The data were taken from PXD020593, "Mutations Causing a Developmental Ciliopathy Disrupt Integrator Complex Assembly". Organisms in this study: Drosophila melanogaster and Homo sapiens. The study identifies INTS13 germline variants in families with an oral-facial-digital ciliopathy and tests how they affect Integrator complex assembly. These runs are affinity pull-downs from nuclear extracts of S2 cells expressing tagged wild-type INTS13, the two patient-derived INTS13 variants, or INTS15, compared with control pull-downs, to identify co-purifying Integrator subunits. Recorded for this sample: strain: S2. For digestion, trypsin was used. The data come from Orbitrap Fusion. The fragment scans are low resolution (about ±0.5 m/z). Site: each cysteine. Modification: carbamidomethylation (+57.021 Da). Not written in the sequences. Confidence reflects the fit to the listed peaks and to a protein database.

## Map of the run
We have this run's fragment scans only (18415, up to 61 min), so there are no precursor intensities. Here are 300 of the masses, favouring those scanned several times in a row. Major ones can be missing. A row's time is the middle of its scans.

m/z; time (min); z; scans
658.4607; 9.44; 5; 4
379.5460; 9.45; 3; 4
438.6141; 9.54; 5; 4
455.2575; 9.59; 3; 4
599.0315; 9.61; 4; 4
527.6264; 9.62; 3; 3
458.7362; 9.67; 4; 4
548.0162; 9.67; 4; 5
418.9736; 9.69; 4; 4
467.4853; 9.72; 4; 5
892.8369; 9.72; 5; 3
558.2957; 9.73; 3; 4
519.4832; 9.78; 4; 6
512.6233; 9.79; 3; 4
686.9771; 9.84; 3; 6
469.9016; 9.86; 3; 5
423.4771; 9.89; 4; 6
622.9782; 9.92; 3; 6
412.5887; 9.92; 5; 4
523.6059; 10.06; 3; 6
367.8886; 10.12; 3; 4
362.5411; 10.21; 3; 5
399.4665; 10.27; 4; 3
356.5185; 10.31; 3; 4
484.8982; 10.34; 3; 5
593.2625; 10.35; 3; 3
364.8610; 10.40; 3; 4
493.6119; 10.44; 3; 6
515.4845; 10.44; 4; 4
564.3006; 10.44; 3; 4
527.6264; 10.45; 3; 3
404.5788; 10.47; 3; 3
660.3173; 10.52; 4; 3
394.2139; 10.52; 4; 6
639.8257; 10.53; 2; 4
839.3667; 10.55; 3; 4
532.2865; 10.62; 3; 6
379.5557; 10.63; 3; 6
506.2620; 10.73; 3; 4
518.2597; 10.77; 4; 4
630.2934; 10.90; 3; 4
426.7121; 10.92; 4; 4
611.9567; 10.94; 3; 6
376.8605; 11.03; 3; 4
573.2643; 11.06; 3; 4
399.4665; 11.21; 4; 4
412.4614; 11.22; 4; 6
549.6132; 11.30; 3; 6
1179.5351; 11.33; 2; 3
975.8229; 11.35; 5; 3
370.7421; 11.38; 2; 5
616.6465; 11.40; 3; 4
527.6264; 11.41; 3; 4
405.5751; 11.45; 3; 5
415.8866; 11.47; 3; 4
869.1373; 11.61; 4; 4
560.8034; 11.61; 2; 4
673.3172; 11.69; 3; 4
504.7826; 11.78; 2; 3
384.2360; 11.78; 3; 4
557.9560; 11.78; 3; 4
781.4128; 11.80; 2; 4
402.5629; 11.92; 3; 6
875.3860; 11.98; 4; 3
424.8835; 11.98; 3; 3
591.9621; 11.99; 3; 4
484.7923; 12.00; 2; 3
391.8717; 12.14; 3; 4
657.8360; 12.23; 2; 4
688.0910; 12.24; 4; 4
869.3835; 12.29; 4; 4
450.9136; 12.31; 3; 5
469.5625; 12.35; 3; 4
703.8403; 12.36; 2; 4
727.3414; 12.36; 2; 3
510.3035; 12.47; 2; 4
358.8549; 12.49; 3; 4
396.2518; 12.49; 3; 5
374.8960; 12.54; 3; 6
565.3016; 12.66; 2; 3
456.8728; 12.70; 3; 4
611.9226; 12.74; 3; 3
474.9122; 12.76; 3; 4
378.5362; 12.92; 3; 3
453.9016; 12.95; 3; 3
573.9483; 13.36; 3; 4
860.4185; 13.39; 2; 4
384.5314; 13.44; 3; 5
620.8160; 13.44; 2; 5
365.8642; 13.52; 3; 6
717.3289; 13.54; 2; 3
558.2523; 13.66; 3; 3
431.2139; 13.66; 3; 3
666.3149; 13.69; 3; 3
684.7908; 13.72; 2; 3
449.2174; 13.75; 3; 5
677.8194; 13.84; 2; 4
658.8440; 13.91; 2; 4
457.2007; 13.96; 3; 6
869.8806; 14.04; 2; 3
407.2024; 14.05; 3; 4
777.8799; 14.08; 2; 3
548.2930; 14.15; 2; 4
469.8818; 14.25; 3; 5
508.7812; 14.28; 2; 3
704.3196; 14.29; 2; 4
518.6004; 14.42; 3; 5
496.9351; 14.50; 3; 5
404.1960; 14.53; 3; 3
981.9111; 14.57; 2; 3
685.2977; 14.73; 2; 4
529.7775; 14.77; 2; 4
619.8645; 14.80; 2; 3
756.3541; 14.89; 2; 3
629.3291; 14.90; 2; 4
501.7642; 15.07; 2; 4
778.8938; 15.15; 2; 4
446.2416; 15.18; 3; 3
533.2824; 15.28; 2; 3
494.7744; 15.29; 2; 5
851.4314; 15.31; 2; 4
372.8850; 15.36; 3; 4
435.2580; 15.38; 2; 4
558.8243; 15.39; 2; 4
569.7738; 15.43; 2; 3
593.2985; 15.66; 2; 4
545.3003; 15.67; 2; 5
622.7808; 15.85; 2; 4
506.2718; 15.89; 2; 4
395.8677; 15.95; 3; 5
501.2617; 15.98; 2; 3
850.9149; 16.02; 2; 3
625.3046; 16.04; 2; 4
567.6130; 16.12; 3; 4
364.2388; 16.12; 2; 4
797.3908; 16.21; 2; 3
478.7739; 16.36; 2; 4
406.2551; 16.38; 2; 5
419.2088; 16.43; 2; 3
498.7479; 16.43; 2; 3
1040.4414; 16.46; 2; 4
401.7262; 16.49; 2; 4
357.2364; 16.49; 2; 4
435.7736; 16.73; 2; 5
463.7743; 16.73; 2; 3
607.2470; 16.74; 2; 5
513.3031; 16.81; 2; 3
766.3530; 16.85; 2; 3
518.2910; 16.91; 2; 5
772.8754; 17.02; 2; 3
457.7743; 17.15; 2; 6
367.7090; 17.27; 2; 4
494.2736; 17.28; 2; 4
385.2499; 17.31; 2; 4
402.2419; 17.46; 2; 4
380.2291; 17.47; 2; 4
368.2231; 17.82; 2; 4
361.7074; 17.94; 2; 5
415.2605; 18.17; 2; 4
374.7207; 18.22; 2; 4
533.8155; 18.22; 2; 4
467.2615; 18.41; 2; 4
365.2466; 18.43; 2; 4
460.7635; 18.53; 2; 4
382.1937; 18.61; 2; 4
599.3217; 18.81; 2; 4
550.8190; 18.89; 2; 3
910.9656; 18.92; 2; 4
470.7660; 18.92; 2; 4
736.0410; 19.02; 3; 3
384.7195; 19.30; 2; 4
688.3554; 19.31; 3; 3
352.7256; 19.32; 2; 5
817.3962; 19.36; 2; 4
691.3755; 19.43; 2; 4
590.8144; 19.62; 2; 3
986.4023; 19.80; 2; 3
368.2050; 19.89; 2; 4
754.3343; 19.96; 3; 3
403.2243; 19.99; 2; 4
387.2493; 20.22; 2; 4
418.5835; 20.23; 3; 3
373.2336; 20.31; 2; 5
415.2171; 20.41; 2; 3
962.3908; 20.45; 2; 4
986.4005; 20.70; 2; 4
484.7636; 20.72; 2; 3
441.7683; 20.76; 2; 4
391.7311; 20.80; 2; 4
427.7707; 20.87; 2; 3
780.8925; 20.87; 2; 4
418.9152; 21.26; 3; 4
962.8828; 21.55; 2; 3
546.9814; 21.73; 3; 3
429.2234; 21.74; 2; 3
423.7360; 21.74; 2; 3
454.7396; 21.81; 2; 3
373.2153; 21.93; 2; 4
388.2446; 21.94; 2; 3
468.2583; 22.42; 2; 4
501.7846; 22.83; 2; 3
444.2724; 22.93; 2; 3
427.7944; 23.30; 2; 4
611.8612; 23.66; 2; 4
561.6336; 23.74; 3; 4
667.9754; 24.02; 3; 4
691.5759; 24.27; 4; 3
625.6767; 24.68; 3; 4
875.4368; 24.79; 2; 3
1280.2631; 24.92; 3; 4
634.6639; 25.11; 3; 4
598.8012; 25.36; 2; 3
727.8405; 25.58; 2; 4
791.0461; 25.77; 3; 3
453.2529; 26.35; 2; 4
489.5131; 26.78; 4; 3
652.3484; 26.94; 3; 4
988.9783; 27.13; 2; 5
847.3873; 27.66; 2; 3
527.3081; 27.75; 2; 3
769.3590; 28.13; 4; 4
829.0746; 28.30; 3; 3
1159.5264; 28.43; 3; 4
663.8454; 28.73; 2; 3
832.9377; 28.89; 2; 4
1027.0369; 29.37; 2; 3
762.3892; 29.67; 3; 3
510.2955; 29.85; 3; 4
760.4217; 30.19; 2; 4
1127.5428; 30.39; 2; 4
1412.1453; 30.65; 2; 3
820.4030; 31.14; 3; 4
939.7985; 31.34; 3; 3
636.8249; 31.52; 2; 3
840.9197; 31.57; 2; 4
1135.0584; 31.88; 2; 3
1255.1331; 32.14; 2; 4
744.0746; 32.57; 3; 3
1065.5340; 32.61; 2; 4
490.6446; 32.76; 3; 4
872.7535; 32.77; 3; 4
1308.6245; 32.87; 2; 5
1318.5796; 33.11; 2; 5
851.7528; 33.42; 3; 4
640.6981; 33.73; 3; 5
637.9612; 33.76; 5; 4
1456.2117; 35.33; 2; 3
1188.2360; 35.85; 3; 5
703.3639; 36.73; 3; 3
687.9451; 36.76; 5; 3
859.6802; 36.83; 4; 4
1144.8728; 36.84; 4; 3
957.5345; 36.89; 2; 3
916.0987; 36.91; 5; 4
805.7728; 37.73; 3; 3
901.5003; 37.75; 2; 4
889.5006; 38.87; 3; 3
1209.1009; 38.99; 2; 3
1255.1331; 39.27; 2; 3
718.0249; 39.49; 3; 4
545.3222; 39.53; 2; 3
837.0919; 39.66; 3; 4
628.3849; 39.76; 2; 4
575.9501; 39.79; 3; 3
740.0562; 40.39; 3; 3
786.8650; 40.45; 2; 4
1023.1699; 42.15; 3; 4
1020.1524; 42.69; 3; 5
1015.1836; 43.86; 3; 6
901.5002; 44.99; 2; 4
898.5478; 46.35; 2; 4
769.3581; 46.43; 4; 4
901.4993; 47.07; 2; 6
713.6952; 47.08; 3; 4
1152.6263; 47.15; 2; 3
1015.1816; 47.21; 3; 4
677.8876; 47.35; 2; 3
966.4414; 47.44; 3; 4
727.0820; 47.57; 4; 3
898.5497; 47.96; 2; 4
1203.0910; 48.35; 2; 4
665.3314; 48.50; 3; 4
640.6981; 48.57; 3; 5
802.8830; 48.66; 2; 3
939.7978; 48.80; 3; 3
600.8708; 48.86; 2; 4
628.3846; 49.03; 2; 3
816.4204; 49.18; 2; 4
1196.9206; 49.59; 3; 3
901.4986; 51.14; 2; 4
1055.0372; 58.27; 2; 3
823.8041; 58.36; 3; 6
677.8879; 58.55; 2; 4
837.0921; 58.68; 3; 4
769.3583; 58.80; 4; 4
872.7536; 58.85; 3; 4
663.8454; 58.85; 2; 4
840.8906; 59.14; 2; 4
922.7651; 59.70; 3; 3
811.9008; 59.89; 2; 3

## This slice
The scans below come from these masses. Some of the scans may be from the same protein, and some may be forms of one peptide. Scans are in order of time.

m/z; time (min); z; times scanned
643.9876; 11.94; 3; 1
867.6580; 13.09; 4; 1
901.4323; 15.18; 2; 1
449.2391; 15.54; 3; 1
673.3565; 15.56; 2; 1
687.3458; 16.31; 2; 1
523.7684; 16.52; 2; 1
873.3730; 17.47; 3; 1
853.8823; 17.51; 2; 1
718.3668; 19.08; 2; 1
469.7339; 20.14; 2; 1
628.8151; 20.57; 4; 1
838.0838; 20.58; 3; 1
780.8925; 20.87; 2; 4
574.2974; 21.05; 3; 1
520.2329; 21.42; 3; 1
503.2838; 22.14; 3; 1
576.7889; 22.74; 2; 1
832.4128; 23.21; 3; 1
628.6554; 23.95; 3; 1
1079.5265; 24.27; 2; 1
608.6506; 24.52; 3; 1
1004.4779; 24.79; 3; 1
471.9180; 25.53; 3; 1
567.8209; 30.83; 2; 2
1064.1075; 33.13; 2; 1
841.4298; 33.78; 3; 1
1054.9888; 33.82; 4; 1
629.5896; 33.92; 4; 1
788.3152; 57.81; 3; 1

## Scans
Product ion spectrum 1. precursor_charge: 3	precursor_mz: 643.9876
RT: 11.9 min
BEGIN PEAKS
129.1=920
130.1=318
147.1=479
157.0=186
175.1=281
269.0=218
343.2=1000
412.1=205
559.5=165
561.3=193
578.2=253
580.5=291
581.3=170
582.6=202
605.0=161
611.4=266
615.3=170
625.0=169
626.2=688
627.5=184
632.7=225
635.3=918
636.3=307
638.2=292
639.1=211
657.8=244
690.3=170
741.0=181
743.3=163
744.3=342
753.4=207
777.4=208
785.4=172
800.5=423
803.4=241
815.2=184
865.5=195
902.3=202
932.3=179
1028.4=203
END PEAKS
Ions assigned: 147.1 (y1+ +K), 343.2 (y3+ +PV), 744.3 (y7+), 815.2 (y8+ +A), 902.3 (y9+ +S), 800.5 (y17++), 753.4 (b8+), 1028.4 (b11+ +STS), 129.1 (y1-H2O+), 626.2 (y6-NH3+), 635.3 (b14-H2O++), 785.4 (b17-H2O++), 638.2 (precursor-H2O+++)
Best candidate: KDSPGPGNSTSSATNSVPVK
Confidence: 90%
Source protein: E3 ubiquitin-protein ligase Bre1 (Bre1, Q9VRP9)

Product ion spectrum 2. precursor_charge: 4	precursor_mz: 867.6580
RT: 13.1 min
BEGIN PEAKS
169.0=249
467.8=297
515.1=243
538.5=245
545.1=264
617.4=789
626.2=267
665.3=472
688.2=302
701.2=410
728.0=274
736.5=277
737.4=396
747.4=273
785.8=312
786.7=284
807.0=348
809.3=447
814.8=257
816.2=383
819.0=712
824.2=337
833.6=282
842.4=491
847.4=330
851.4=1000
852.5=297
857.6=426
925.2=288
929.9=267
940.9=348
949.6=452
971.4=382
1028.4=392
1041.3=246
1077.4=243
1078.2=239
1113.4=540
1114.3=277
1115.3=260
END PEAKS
Ions assigned: 737.4 (y7+), 824.2 (y8+ +S), 925.2 (y9+ +T), 1113.4 (y11+ +ST), 809.3 (b8+), 617.4 (b12++), 701.2 (b14++ +PA), 816.2 (b17++ +ASA), 851.4 (b18++ +A), 949.6 (b20++ +PV), 1041.3 (b22++ +PS), 814.8 (b26+++), 1077.4 (a11+), 785.8 (b25+++ or y16++), 1114.3 (y11+ isotope)
Best candidate: HMASSHSAPAQQPAASAAPVPSSSVSTTSQNSSSSK
Confidence: 90%
Source protein: LD23810p (CG9346, Q7K0X5)

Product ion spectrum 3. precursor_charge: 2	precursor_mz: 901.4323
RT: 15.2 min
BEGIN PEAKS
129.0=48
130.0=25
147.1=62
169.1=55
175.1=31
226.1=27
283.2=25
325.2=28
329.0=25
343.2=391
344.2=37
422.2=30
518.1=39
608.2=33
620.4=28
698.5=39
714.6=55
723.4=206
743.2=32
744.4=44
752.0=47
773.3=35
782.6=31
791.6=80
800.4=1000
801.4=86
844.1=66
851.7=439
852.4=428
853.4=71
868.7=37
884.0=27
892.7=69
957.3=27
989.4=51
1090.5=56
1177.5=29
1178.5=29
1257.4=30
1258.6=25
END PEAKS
Against scan 1, this peptide measures about 128.09 Da lighter. Recurring here: scan 1's y1+, y3+, y7+ and y17++.
Ions assigned: 147.1 (y1+ +K), 343.2 (y3+ +PV), 744.4 (y7+), 989.4 (y10+ +SSA), 1090.5 (y11+ +T), 1177.5 (y12+ +S), 723.4 (y15++ +PGN), 752.0 (y16++ +G), 800.4 (y17++ +P), 844.1 (y18++ +S), 129.0 (y1-H2O+), 325.2 (y3-H2O+), 791.6 (y17-H2O++), 608.2 (b7-NH3+), 175.1 (a2+)
Best candidate: DSPGPGNSTSSATNSVPVK
Confidence: 99%
Source protein: E3 ubiquitin-protein ligase Bre1 (Bre1, Q9VRP9)

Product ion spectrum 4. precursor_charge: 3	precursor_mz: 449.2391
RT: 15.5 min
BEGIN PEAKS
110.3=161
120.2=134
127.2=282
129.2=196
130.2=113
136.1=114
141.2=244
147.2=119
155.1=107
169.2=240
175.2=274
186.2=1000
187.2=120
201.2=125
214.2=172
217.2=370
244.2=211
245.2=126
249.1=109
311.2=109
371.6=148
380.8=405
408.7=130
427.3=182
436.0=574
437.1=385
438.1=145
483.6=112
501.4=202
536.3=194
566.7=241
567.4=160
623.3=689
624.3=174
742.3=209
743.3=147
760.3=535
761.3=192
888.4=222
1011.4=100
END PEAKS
Ions assigned: 175.2 (y1+ +R), 536.3 (y4+ +VYV), 623.3 (y5+ +S), 760.3 (y6+ +H), 380.8 (y6++), 888.4 (y7+ +Q), 501.4 (y8++ +L), 566.7 (y9++ +M), 214.2 (b2+ +NV), 186.2 (a2+), 110.3 (imm(H)), 136.1 (imm(Y)), 624.3 (y5+ isotope), 761.3 (y6+ isotope)
Best candidate: NVMLQHSVYVR
Confidence: 99%
Source protein: Hyrax (hyx, Q9VHI1)

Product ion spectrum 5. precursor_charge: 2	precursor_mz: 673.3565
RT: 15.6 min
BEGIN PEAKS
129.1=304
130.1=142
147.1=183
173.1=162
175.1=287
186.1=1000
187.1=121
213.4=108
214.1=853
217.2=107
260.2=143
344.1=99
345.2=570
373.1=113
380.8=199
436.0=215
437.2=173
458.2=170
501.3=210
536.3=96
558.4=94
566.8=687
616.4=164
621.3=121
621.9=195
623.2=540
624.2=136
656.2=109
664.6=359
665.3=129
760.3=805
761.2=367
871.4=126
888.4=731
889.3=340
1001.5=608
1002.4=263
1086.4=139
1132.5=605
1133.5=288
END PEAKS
Same neutral mass as scan 4, at another charge and at about the same time. Recurring here: that scan's y1+, y4+, y5+, y6+, y6++, y7+, y8++ and y9++.
Ions assigned: 175.1 (y1+ +R), 437.2 (y3+ +YV), 536.3 (y4+ +V), 623.2 (y5+ +S), 760.3 (y6+ +H), 380.8 (y6++), 888.4 (y7+ +Q), 1001.5 (y8+ +L), 501.3 (y8++), 1132.5 (y9+ +M), 566.8 (y9++), 616.4 (y10++ +V), 214.1 (b2+ +NV), 345.2 (b3+ +M), 458.2 (b4+ +L), 871.4 (y7-NH3+), 186.1 (a2+), 664.6 (precursor-H2O++), 665.3 (precursor-NH3++), 624.2 (y5+ isotope), 761.2 (y6+ isotope), 889.3 (y7+ isotope), 1002.4 (y8+ isotope), 1133.5 (y9+ isotope)
Best candidate: NVMLQHSVYVR
Confidence: 99%
Source protein: Hyrax (hyx, Q9VHI1)

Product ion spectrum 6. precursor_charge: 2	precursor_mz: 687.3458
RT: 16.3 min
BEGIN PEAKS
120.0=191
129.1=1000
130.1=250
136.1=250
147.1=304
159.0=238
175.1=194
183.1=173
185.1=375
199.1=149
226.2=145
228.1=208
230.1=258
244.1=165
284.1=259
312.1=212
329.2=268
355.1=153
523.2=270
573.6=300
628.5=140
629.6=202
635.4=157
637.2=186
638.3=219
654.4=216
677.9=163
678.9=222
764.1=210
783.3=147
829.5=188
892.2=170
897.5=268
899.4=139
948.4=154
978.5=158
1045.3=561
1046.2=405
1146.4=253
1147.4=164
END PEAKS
Ions assigned: 147.1 (y1+ +K), 948.4 (y7+), 1045.3 (y8+ +P), 523.2 (y8++), 1146.4 (y9+ +T), 228.1 (b2+ +KV), 329.2 (b3+ +T), 129.1 (y1-H2O+), 312.1 (b3-NH3+), 899.4 (a8+), 159.0 (imm(W)), 1046.2 (y8+ isotope), 1147.4 (y9+ isotope)
Best candidate: KVTPGWEENWK
Confidence: 90%
Source protein: Glutathione S-transferase D5 (GstD5, Q9VG95)

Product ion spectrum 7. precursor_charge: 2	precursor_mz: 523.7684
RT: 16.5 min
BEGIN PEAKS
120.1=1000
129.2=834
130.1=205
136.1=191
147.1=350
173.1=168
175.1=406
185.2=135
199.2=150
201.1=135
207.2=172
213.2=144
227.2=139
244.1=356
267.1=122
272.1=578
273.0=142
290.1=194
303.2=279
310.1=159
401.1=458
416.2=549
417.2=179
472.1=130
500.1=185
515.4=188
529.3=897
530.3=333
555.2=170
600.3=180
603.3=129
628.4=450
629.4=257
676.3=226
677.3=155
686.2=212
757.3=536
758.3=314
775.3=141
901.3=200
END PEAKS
Ions assigned: 175.1 (y1+ +R), 303.2 (y2+ +Q), 416.2 (y3+ +L), 529.3 (y4+ +L), 628.4 (y5+ +V), 757.3 (y6+ +E), 290.1 (b2+ +EC), 272.1 (b2-H2O+), 401.1 (b3-H2O+), 500.1 (b4-H2O+), 417.2 (y3+ isotope), 530.3 (y4+ isotope), 758.3 (y6+ isotope)
Best candidate: ECEVLLQR
Confidence: 99%
Source protein: Hyrax (hyx, Q9VHI1)

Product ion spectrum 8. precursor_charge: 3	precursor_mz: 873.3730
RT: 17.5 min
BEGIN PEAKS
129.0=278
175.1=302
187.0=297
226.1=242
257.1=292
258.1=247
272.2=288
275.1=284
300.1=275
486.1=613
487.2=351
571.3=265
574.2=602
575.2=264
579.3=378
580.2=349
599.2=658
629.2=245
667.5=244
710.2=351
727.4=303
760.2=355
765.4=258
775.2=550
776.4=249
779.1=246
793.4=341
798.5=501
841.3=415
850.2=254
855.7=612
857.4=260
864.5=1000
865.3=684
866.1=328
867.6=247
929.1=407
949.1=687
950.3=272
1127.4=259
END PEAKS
Ions assigned: 175.1 (y1+ +R), 275.1 (y5++), 187.0 (b2+ +GE), 1127.4 (b20-H2O++), 867.6 (precursor-H2O+++)
Best candidate: GEVYHGYHFSCTACGTELDSTAR
Confidence: 60%
Also possible: something unlisted, probability 40%
Source protein: LIM domain-containing protein (stck, Q8INQ9), if the peptide is right

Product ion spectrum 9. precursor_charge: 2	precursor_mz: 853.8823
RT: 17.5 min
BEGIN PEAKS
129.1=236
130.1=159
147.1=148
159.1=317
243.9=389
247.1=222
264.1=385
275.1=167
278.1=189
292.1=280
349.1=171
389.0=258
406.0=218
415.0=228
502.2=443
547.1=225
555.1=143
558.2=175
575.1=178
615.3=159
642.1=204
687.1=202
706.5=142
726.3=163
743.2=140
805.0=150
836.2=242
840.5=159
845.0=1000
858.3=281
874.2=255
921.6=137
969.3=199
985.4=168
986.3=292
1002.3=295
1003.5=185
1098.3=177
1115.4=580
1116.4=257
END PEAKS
Ions assigned: 147.1 (y1+ +K), 278.1 (y2+ +M), 415.0 (y3+ +H), 502.2 (y4+ +S), 615.3 (y5+ +I), 743.2 (y6+ +Q), 858.3 (y7+ +D), 986.3 (y8+ +Q), 1115.4 (y9+ +E), 558.2 (y9++), 292.1 (b2+ +QY), 406.0 (b3+ +N), 129.1 (y1-H2O+), 726.3 (y6-NH3+), 969.3 (y8-NH3+), 1098.3 (y9-NH3+), 275.1 (b2-NH3+), 389.0 (b3-NH3+), 575.1 (b4-NH3+), 264.1 (a2+), 845.0 (precursor-H2O++), 159.1 (imm(W)), 1116.4 (y9+ isotope)
Best candidate: QYNWEQDQISHMK
Confidence: 99%
Source protein: ATP-binding cassette sub-family F member 2 (Dmel\CG9281, Q9VXR5)

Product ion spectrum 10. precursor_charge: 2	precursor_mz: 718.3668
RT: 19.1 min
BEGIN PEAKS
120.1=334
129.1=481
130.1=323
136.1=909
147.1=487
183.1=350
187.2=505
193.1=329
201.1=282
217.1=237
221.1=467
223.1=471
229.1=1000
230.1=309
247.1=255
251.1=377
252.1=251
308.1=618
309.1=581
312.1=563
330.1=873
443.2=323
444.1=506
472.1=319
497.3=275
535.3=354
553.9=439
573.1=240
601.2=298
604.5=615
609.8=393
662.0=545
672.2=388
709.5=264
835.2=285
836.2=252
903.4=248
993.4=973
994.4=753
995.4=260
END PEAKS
Ions assigned: 147.1 (y1+ +K), 535.3 (y5+), 672.2 (y6+ +H), 993.4 (y9+ +GTY), 497.3 (y9++), 553.9 (y10++ +L), 604.5 (y11++ +T), 662.0 (y12++ +D), 229.1 (b2+ +ID), 330.1 (b3+ +T), 443.2 (b4+ +L), 601.2 (b6+ +GT), 129.1 (y1-H2O+), 312.1 (b3-H2O+), 201.1 (a2+), 709.5 (precursor-H2O++), 136.1 (imm(Y)), 994.4 (y9+ isotope)
Best candidate: IDTLGTYHGMSLK
Confidence: 99%
Source protein: Hyrax (hyx, Q9VHI1)

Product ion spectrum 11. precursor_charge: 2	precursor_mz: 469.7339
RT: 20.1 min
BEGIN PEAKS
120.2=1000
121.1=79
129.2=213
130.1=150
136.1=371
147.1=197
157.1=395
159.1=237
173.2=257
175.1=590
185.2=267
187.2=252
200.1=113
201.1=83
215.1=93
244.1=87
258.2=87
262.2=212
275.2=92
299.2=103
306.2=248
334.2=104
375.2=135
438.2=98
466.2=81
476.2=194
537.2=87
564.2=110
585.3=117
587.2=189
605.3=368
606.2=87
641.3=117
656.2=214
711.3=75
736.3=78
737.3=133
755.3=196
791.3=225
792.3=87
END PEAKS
Ions assigned: 147.1 (y1+ +K), 262.2 (y2+ +D), 375.2 (y3+ +L), 476.2 (y4+ +T), 605.3 (y5+ +E), 791.3 (y6+ +W), 334.2 (b2+ +FW), 564.2 (b4+ +ET), 129.2 (y1-H2O+), 587.2 (y5-H2O+), 306.2 (a2+), 159.1 (imm(W)), 606.2 (y5+ isotope)
Best candidate: FWETLDK
Confidence: 99%
Source protein: Hyrax (hyx, Q9VHI1)

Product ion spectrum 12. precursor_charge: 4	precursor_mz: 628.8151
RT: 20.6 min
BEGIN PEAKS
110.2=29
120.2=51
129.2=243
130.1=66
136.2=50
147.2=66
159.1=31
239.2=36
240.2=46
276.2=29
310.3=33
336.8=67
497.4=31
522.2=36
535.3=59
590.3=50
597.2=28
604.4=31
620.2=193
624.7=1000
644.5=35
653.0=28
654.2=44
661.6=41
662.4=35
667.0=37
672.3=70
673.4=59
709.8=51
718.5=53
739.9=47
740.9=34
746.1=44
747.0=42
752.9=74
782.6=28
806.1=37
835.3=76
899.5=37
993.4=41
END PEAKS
Against scan 10, the neutral mass is about 1076.51 Da heavier. The peaks in common include that scan's y1+, y5+, y6+, y9+ and y11++.
Ions assigned: 147.2 (y1+ +K), 535.3 (y5+), 672.3 (y6+ +H), 835.3 (y7+ +Y), 993.4 (y9+ +GT), 604.4 (y11++ +TL), 718.5 (y13++ +ID), 782.6 (y14++ +K), 239.2 (b2-H2O+), 129.2 (b2++ or y1-H2O+), 136.2 (imm(Y))
Best candidate: QKEETEGFKIDTLGTYHGMSLK
Confidence: 99%
Source protein: Hyrax (hyx, Q9VHI1)

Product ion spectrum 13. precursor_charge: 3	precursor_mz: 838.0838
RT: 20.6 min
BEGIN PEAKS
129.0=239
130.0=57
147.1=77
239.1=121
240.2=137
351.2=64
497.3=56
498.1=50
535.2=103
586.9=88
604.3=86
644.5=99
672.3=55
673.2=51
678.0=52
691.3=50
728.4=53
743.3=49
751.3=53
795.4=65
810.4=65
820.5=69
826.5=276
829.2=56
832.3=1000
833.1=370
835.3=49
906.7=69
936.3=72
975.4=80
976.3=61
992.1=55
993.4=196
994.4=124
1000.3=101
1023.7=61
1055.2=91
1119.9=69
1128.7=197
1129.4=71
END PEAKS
Same neutral mass as scan 12, at another charge and at about the same time. Shared peaks include that scan's y1+, y5+, y6+, y7+, y9+ and y11++.
Ions assigned: 147.1 (y1+ +K), 535.2 (y5+), 672.3 (y6+ +H), 835.3 (y7+ +Y), 936.3 (y8+ +T), 993.4 (y9+ +G), 604.3 (y11++ +TL), 1128.7 (y20++), 795.4 (y21+++ +K), 975.4 (y9-H2O+), 239.1 (b2-H2O+), 728.4 (b6-NH3+), 586.9 (b10-H2O++), 644.5 (b11-H2O++), 751.3 (b13-H2O++), 129.0 (y1-H2O+ or b2++), 1055.2 (y19-H2O++ or y19-NH3++), 832.3 (precursor-H2O+++), 994.4 (y9+ isotope)
Best candidate: QKEETEGFKIDTLGTYHGMSLK
Confidence: 90%
Source protein: Hyrax (hyx, Q9VHI1)

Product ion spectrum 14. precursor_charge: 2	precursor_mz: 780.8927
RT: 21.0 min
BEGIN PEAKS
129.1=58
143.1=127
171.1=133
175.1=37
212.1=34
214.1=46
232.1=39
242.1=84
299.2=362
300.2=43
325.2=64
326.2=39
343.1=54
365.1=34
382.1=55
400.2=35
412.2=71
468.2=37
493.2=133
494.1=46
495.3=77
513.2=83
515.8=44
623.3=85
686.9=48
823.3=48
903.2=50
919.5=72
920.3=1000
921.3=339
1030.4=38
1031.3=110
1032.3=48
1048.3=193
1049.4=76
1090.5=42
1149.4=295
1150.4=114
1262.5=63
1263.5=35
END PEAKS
Ions assigned: none
Best candidate: no reliable match

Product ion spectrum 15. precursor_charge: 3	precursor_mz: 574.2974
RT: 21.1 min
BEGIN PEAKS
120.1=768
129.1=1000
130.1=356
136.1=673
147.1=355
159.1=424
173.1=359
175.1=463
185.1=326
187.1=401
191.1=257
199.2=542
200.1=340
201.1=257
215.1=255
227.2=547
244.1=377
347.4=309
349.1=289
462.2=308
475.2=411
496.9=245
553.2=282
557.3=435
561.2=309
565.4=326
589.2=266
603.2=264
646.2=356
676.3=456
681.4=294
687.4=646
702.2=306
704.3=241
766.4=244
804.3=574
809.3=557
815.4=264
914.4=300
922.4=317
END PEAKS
Ions assigned: none
Best candidate: no confident match

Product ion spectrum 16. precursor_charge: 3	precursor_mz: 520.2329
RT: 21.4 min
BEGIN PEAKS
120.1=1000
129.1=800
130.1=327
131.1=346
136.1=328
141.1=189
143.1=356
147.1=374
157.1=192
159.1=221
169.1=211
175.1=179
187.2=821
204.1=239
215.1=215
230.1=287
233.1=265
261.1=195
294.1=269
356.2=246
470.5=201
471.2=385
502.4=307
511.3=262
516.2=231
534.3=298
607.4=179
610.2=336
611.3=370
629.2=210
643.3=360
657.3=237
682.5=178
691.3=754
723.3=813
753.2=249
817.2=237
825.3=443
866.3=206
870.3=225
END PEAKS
Ions assigned: 147.1 (y1+ +K), 294.1 (y2+ +M(+15.99)), 657.3 (y5+ +FSE), 817.2 (y6+ +C), 534.3 (y8++ +HL), 643.3 (y10++ +AF), 723.3 (y11++ +C), 629.2 (b5+), 129.1 (y1-H2O+), 611.3 (b5-H2O+), 516.2 (b8-H2O++), 120.1 (imm(F))
Best candidate: ICAFHLCFSEM(+15.99)K
Confidence: 99%
Source protein: Hyrax (hyx, Q9VHI1)

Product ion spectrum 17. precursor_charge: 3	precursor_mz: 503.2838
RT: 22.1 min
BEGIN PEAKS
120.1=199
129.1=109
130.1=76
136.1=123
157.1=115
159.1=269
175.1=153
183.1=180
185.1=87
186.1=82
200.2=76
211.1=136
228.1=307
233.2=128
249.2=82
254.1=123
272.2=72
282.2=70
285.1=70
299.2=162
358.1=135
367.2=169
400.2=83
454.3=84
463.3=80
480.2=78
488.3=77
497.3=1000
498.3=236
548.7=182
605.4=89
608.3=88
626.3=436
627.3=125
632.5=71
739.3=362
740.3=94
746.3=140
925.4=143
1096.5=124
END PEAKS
Ions assigned: 175.1 (y1+ +R), 400.2 (y3+ +PK), 497.3 (y4+ +P), 249.2 (y4++), 626.3 (y5+ +E), 739.3 (y6+ +I), 925.4 (y7+ +W), 463.3 (y7++), 1096.5 (y9+ +GN), 548.7 (y9++), 605.4 (y10++ +L), 228.1 (b2+ +LN), 299.2 (b3+ +A), 157.1 (y1-H2O+), 285.1 (y2-H2O+), 480.2 (y4-NH3+), 608.3 (y5-H2O+), 454.3 (y7-H2O++), 211.1 (b2-NH3+), 282.2 (b3-NH3+), 200.2 (a2+), 159.1 (imm(W)), 498.3 (y4+ isotope), 627.3 (y5+ isotope), 740.3 (y6+ isotope)
Best candidate: LNALGNWIEPPKR
Confidence: 99%
Source protein: Chromatin-remodeling complex ATPase chain Iswi (Iswi, Q24368)

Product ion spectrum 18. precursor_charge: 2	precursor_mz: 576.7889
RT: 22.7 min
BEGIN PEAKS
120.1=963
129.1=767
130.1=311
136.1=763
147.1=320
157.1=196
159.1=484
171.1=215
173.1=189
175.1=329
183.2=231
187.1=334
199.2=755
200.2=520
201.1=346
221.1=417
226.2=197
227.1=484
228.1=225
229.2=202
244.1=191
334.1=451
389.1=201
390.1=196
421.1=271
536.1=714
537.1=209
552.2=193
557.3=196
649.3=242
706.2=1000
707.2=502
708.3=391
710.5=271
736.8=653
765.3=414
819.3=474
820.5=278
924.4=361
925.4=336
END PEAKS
Ions assigned: 147.1 (y1+ +K), 421.1 (y4+ +GCG), 536.1 (y5+ +N(+0.98)), 649.3 (y6+ +L), 706.2 (y7+ +G), 819.3 (y8+ +I), 221.1 (b2+ +YG), 334.1 (b3+ +L), 129.1 (y1-H2O+), 537.1 (y5+ isotope), 707.2 (y7+ isotope), 820.5 (y8+ isotope)
Best candidate: YGLIGLN(+0.98)GCGK
Confidence: 98%
Source protein: ATP-binding cassette sub-family F member 2 (Dmel\CG9281, Q9VXR5)

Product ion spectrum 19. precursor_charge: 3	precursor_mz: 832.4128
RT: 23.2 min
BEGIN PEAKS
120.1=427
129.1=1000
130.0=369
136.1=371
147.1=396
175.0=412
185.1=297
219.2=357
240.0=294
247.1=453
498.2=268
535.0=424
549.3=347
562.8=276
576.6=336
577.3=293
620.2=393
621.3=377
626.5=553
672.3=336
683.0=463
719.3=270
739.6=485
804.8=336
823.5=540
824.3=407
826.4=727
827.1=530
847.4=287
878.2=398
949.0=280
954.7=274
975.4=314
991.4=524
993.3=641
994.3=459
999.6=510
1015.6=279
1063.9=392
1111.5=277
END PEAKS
Against scan 13, the neutral mass is about 17.01 Da lighter. The peaks in common include scan 13's y1+, y5+, y6+ and y9+.
Ions assigned: 147.1 (y1+ +K), 535.0 (y5+), 672.3 (y6+ +H), 993.3 (y9+ +GTY), 949.0 (y17++), 999.6 (y18++ +T), 1063.9 (y19++ +E), 240.0 (b2+ +(-17.03)-QK), 185.1 (b3++ +E), 498.2 (b4+ +E), 847.4 (y15-NH3++ or y15-H2O++), 826.4 (precursor-H2O+++), 120.1 (imm(F)), 136.1 (imm(Y)), 994.3 (y9+ isotope)
Best candidate: (-17.03)-QKEETEGFKIDTLGTYHGMSLK
Confidence: 90%
Source protein: Hyrax (hyx, Q9VHI1)

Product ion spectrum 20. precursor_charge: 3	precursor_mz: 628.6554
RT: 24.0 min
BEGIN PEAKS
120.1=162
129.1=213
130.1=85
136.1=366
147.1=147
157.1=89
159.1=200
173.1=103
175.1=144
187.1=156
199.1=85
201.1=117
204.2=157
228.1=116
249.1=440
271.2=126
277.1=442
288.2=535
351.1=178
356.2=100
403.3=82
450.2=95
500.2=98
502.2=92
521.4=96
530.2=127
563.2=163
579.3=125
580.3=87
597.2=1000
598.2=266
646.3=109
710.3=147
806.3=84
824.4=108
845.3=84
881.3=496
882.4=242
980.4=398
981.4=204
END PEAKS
Ions assigned: 147.1 (y1+ +K), 204.2 (y2+ +G), 351.1 (y3+ +F), 450.2 (y4+ +V), 579.3 (y5+ +E), 806.3 (y7+ +NL), 563.2 (b5+), 597.2 (b11++), 129.1 (y1-H2O+), 187.1 (y2-NH3+), 120.1 (imm(F))
Best candidate: LHSPQLSDAENLEVFGK
Confidence: 99%
Source protein: 6-pyruvoyl tetrahydrobiopterin synthase (pr, P48611)

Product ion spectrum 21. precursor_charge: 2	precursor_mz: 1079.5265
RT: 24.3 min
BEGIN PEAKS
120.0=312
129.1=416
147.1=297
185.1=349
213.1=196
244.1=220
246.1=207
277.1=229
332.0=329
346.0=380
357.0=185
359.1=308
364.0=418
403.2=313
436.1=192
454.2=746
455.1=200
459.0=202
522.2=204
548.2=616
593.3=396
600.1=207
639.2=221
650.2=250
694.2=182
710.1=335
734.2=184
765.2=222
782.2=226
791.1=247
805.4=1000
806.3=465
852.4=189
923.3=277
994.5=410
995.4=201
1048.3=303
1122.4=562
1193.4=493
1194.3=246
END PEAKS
Ions assigned: 147.1 (y1+ +K), 357.0 (y3+ +PI), 454.2 (y4+ +P), 639.2 (y6+ +GQ), 710.1 (y7+ +A), 852.4 (y9+ +AA), 923.3 (y10+ +A), 994.5 (y11+ +A), 129.1 (y1-H2O+), 436.1 (y4-H2O+), 600.1 (b7-H2O+), 246.1 (a3+), 455.1 (y4+ isotope), 995.4 (y11+ isotope)
Best candidate: SADDATGSSCLVAAAAAGQPPIK
Confidence: 90%
Source protein: E3 ubiquitin-protein ligase Bre1 (Bre1, Q9VRP9)

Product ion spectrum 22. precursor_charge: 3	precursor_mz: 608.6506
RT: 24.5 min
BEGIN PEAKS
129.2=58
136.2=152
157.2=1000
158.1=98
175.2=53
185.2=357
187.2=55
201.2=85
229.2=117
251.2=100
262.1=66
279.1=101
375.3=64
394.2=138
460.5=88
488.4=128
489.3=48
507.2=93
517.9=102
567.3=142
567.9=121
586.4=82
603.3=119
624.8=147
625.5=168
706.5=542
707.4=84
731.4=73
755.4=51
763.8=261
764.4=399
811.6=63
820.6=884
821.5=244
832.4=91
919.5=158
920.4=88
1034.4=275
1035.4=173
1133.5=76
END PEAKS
Ions assigned: 175.2 (y1+ +R), 262.1 (y2+ +S), 375.3 (y3+ +I), 488.4 (y4+ +I), 603.3 (y5+ +D), 731.4 (y6+ +K), 832.4 (y7+ +T), 919.5 (y8+ +S), 460.5 (y8++), 1034.4 (y9+ +D), 517.9 (y9++), 1133.5 (y10+ +V), 567.3 (y10++), 624.8 (y11++ +D), 706.5 (y12++ +Y), 763.8 (y13++ +D), 820.6 (y14++ +L), 185.2 (b2+ +AI), 586.4 (y5-NH3+), 811.6 (y14-H2O++), 157.2 (a2+ or y1-H2O+), 136.2 (imm(Y)), 489.3 (y4+ isotope), 920.4 (y8+ isotope), 1035.4 (y9+ isotope)
Best candidate: AILDYDVDSTKDIISR
Confidence: 99%
Source protein: Hyrax (hyx, Q9VHI1)

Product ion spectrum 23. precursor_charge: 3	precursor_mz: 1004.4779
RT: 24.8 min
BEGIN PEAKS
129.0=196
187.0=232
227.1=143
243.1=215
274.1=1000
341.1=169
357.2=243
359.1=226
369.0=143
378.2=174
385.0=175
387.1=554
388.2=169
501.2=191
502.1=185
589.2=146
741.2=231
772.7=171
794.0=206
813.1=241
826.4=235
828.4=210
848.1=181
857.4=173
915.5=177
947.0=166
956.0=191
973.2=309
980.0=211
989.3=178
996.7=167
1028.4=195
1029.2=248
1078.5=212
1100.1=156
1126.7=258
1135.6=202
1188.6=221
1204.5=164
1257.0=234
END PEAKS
Ions assigned: none
Best candidate: no peptide assigned

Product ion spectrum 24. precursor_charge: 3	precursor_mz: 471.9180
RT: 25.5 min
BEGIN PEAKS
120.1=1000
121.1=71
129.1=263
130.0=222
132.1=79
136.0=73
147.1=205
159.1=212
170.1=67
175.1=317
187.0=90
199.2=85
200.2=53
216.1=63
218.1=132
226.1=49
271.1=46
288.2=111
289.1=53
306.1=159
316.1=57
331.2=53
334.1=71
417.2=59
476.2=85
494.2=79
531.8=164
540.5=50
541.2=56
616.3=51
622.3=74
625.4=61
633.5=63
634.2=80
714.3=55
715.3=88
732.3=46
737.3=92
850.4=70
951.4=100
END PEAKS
Relative to scan 11, this peptide measures about 475.28 Da heavier. The peaks in common include scan 11's b2+ and y1+. Moved by the same mass: scan 11's y2+ to 737.3 (y6+ here), y3+ to 850.4 (y7+ here), y4+ to 951.4 (y8+ here).
Ions assigned: 147.1 (y1+ +K), 218.1 (y2+ +A), 331.2 (y3+ +I), 494.2 (y4+ +Y), 622.3 (y5+ +K), 737.3 (y6+ +D), 850.4 (y7+ +L), 951.4 (y8+ +T), 541.2 (y9++ +E), 334.1 (b2+ +FW), 129.1 (y1-H2O+), 531.8 (y9-H2O++), 316.1 (b2-H2O+), 306.1 (a2+), 476.2 (y8++ or y4-H2O+), 120.1 (imm(F)), 136.0 (imm(Y)), 159.1 (imm(W))
Best candidate: FWETLDKYIAK
Confidence: 98%
Source protein: Hyrax (hyx, Q9VHI1)

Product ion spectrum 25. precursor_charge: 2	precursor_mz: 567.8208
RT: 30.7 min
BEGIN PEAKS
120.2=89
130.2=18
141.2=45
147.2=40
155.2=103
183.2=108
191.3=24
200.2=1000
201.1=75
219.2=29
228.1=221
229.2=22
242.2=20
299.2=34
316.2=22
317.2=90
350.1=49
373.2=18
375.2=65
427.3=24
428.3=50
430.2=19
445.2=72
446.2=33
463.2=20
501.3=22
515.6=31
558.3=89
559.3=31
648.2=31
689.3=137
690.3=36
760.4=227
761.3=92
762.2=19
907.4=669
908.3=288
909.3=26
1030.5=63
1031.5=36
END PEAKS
Ions assigned: 147.2 (y1+ +K), 317.2 (y3+ +GI), 445.2 (y4+ +Q), 558.3 (y5+ +L), 689.3 (y6+ +M), 760.4 (y7+ +A), 907.4 (y8+ +F), 228.1 (b2+ +NI), 375.2 (b3+ +F), 446.2 (b4+ +A), 690.3 (b6+ +ML), 242.2 (y2-H2O+), 299.2 (y3-H2O+), 427.3 (y4-H2O+), 200.2 (a2+), 120.2 (imm(F)), 761.3 (y7+ isotope), 908.3 (y8+ isotope)
Best candidate: NIFAMLQGIK
Confidence: 99%
Source protein: Hyrax (hyx, Q9VHI1)

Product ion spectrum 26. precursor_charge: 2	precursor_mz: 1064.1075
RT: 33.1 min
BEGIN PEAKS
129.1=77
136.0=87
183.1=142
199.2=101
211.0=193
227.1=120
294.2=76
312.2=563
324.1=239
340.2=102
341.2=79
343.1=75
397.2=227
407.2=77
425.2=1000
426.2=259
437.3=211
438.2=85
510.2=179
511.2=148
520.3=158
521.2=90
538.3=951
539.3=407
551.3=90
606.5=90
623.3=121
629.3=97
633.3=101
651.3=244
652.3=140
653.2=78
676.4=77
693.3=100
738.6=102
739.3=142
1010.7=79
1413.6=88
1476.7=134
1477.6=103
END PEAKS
Ions assigned: 693.3 (y6+), 1476.7 (y14+), 739.3 (y14++), 199.2 (b2+ +TP), 312.2 (b3+ +I), 425.2 (b4+ +I), 538.3 (b5+ +I), 651.3 (b6+ +I), 129.1 (y1-H2O+), 676.4 (y6-NH3+), 294.2 (b3-H2O+), 407.2 (b4-H2O+), 520.3 (b5-H2O+), 633.3 (b6-H2O+), 397.2 (a4+), 426.2 (b4+ isotope), 539.3 (b5+ isotope), 1477.6 (y14+ isotope)
Best candidate: TPIIIIPSANTSLITM(+15.99)LNAK
Confidence: 90%
Source protein: Hyrax (hyx, Q9VHI1)

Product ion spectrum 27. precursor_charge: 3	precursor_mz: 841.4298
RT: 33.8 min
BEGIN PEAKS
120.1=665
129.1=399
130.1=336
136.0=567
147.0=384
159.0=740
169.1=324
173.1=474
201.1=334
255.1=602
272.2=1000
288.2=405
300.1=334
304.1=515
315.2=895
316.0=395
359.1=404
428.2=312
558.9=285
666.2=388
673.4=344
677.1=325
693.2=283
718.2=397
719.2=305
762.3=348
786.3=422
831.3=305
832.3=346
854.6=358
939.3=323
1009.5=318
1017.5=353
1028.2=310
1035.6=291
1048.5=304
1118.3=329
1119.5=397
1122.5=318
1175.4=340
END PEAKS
Ions assigned: 147.0 (y1+ +K), 315.2 (y3+ +PA), 666.2 (y6+ +HTI), 1009.5 (y9+ +DEV), 1122.5 (y10+ +L), 677.1 (y12++ +MV), 762.3 (y14++ +GI), 300.1 (b2+ +WL), 129.1 (y1-H2O+), 693.2 (y18-H2O+++), 272.2 (a2+), 428.2 (y4+ or b3+), 1048.5 (y18++ or b17++), 159.0 (imm(W))
Best candidate: WLQEQEWGIMVLDEVHTIPAK
Confidence: 99%
Source protein: General transcription and DNA repair factor IIH helicase/translocase subunit XPB (hay, Q02870)

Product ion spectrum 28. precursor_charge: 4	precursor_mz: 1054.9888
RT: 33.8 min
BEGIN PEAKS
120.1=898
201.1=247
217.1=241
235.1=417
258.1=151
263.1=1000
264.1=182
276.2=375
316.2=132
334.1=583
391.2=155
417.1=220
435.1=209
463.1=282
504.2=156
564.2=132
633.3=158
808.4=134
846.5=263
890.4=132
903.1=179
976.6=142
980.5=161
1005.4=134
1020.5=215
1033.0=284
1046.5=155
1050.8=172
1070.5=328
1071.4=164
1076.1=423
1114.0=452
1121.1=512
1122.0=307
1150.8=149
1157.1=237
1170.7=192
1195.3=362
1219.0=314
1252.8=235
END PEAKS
Ions assigned: 276.2 (y2+ +EK), 391.2 (y3+ +D), 504.2 (y4+ +L), 633.3 (y5+ +E), 890.4 (y7+ +KE), 1005.4 (y8+ +D), 846.5 (y14++), 903.1 (y15++ +L), 976.6 (y16++ +F), 1070.5 (y18++ +TS), 1121.1 (y19++ +T), 1170.7 (y20++ +V), 1033.0 (y26+++), 1076.1 (y27+++ +E), 1219.0 (y31+++), 263.1 (b2+ +FD), 334.1 (b3+ +A), 463.1 (b4+ +E), 564.2 (b5+ +T), 258.1 (y2-H2O+), 316.2 (b3-H2O+), 235.1 (a2+), 435.1 (a4+), 1050.8 (precursor-H2O++++), 120.1 (imm(F))
Best candidate: FDAETADELENRNENEVTTSFLAQLSTWDKEELDEK
Confidence: 99%
Source protein: E3 ubiquitin-protein ligase Bre1 (Bre1, Q9VRP9)

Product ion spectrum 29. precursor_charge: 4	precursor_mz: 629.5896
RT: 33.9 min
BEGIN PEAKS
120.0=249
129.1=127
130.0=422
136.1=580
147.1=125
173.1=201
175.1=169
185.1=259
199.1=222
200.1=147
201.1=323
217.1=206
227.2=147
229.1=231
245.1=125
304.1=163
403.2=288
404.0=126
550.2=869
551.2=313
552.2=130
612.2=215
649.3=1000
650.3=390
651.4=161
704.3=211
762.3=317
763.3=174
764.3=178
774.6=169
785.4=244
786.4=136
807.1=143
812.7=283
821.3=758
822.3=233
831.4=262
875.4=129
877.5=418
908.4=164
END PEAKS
Ions assigned: 175.1 (y1+ +R), 304.1 (y2+ +E), 403.2 (y3+ +V), 550.2 (y4+ +F), 649.3 (y5+ +V), 762.3 (y6+ +L), 875.4 (y7+ +L), 704.3 (b12++), 785.4 (b13++ +Y), 877.5 (b15++ +AL), 821.3 (b14++ or b7+), 120.0 (imm(F)), 136.1 (imm(Y)), 551.2 (y4+ isotope), 650.3 (y5+ isotope), 763.3 (y6+ isotope)
Best candidate: EISHILQNKDPMYALLVFVER
Confidence: 98%
Source protein: Gamma-tubulin complex component (Q5BIB1)

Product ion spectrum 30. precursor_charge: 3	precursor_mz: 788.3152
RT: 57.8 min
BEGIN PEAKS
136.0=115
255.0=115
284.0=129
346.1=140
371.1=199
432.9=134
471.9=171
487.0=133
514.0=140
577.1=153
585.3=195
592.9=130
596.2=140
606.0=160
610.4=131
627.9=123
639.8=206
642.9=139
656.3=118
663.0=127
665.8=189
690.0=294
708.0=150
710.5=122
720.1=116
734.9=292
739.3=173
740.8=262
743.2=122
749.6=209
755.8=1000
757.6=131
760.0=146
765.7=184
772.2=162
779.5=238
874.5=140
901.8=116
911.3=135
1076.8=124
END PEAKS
Ions assigned: none
Best candidate: no peptide assigned

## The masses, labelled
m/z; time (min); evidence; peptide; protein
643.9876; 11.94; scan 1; KDSPGPGNSTSSATNSVPVK; Bre1
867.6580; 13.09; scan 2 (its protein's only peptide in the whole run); HMASSHSAPAQQPAASAAPVPSSSVSTTSQNSSSSK; LD23810p (Q7K0X5) (rests on one peptide)
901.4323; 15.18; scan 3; DSPGPGNSTSSATNSVPVK; Bre1
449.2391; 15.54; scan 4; NVMLQHSVYVR; hyx
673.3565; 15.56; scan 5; NVMLQHSVYVR; hyx
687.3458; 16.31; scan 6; KVTPGWEENWK; GstD5
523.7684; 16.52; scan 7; ECEVLLQR; hyx
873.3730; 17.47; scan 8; GEVYHGYHFSCTACGTELDSTAR (uncertain); stck, if the peptide is right
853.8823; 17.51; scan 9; QYNWEQDQISHMK; ATP-binding cassette sub-family F member 2 (Q9VXR5)
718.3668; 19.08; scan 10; IDTLGTYHGMSLK; hyx
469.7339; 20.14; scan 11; FWETLDK; hyx
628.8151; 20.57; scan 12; QKEETEGFKIDTLGTYHGMSLK; hyx
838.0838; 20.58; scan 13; QKEETEGFKIDTLGTYHGMSLK; hyx
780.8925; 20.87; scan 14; not assigned; -
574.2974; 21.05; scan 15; not assigned; -
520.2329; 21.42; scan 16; ICAFHLCFSEM(+15.99)K; hyx
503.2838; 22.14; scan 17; LNALGNWIEPPKR; Iswi
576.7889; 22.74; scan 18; YGLIGLN(+0.98)GCGK; ATP-binding cassette sub-family F member 2 (Q9VXR5)
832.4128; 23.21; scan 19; (-17.03)-QKEETEGFKIDTLGTYHGMSLK; hyx
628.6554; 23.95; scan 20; LHSPQLSDAENLEVFGK; pr
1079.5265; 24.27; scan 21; SADDATGSSCLVAAAAAGQPPIK; Bre1
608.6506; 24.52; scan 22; AILDYDVDSTKDIISR; hyx
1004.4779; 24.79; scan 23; not assigned; -
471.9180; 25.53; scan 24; FWETLDKYIAK; hyx
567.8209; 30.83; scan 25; NIFAMLQGIK; hyx
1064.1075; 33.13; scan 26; TPIIIIPSANTSLITM(+15.99)LNAK; hyx
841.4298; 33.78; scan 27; WLQEQEWGIMVLDEVHTIPAK; hay
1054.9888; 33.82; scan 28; FDAETADELENRNENEVTTSFLAQLSTWDKEELDEK; Bre1
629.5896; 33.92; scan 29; EISHILQNKDPMYALLVFVER; Gamma-tubulin complex component (Q5BIB1)
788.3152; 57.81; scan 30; not assigned; -

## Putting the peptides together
- Scans 1, 3, 21 and 28: 4 peptides of E3 ubiquitin-protein ligase Bre1 (Bre1, Q9VRP9). These scans cover residues 5-27, 110-145 and 630-649 of its 1044 residues.
- Scans 4, 5, 7, 10, 11, 12, 13, 16, 19, 22, 24, 25 and 26: 10 peptides of Hyrax (hyx, Q9VHI1). These scans cover residues 66-76, 212-227, 248-257, 301-322, 378-397, 419-426, 480-491 and 521-531 of its 538 residues.
- Scans 9 and 18: 2 peptides of ATP-binding cassette sub-family F member 2 (Dmel\CG9281, Q9VXR5). These scans cover residues 102-112 and 317-329 of its 611 residues.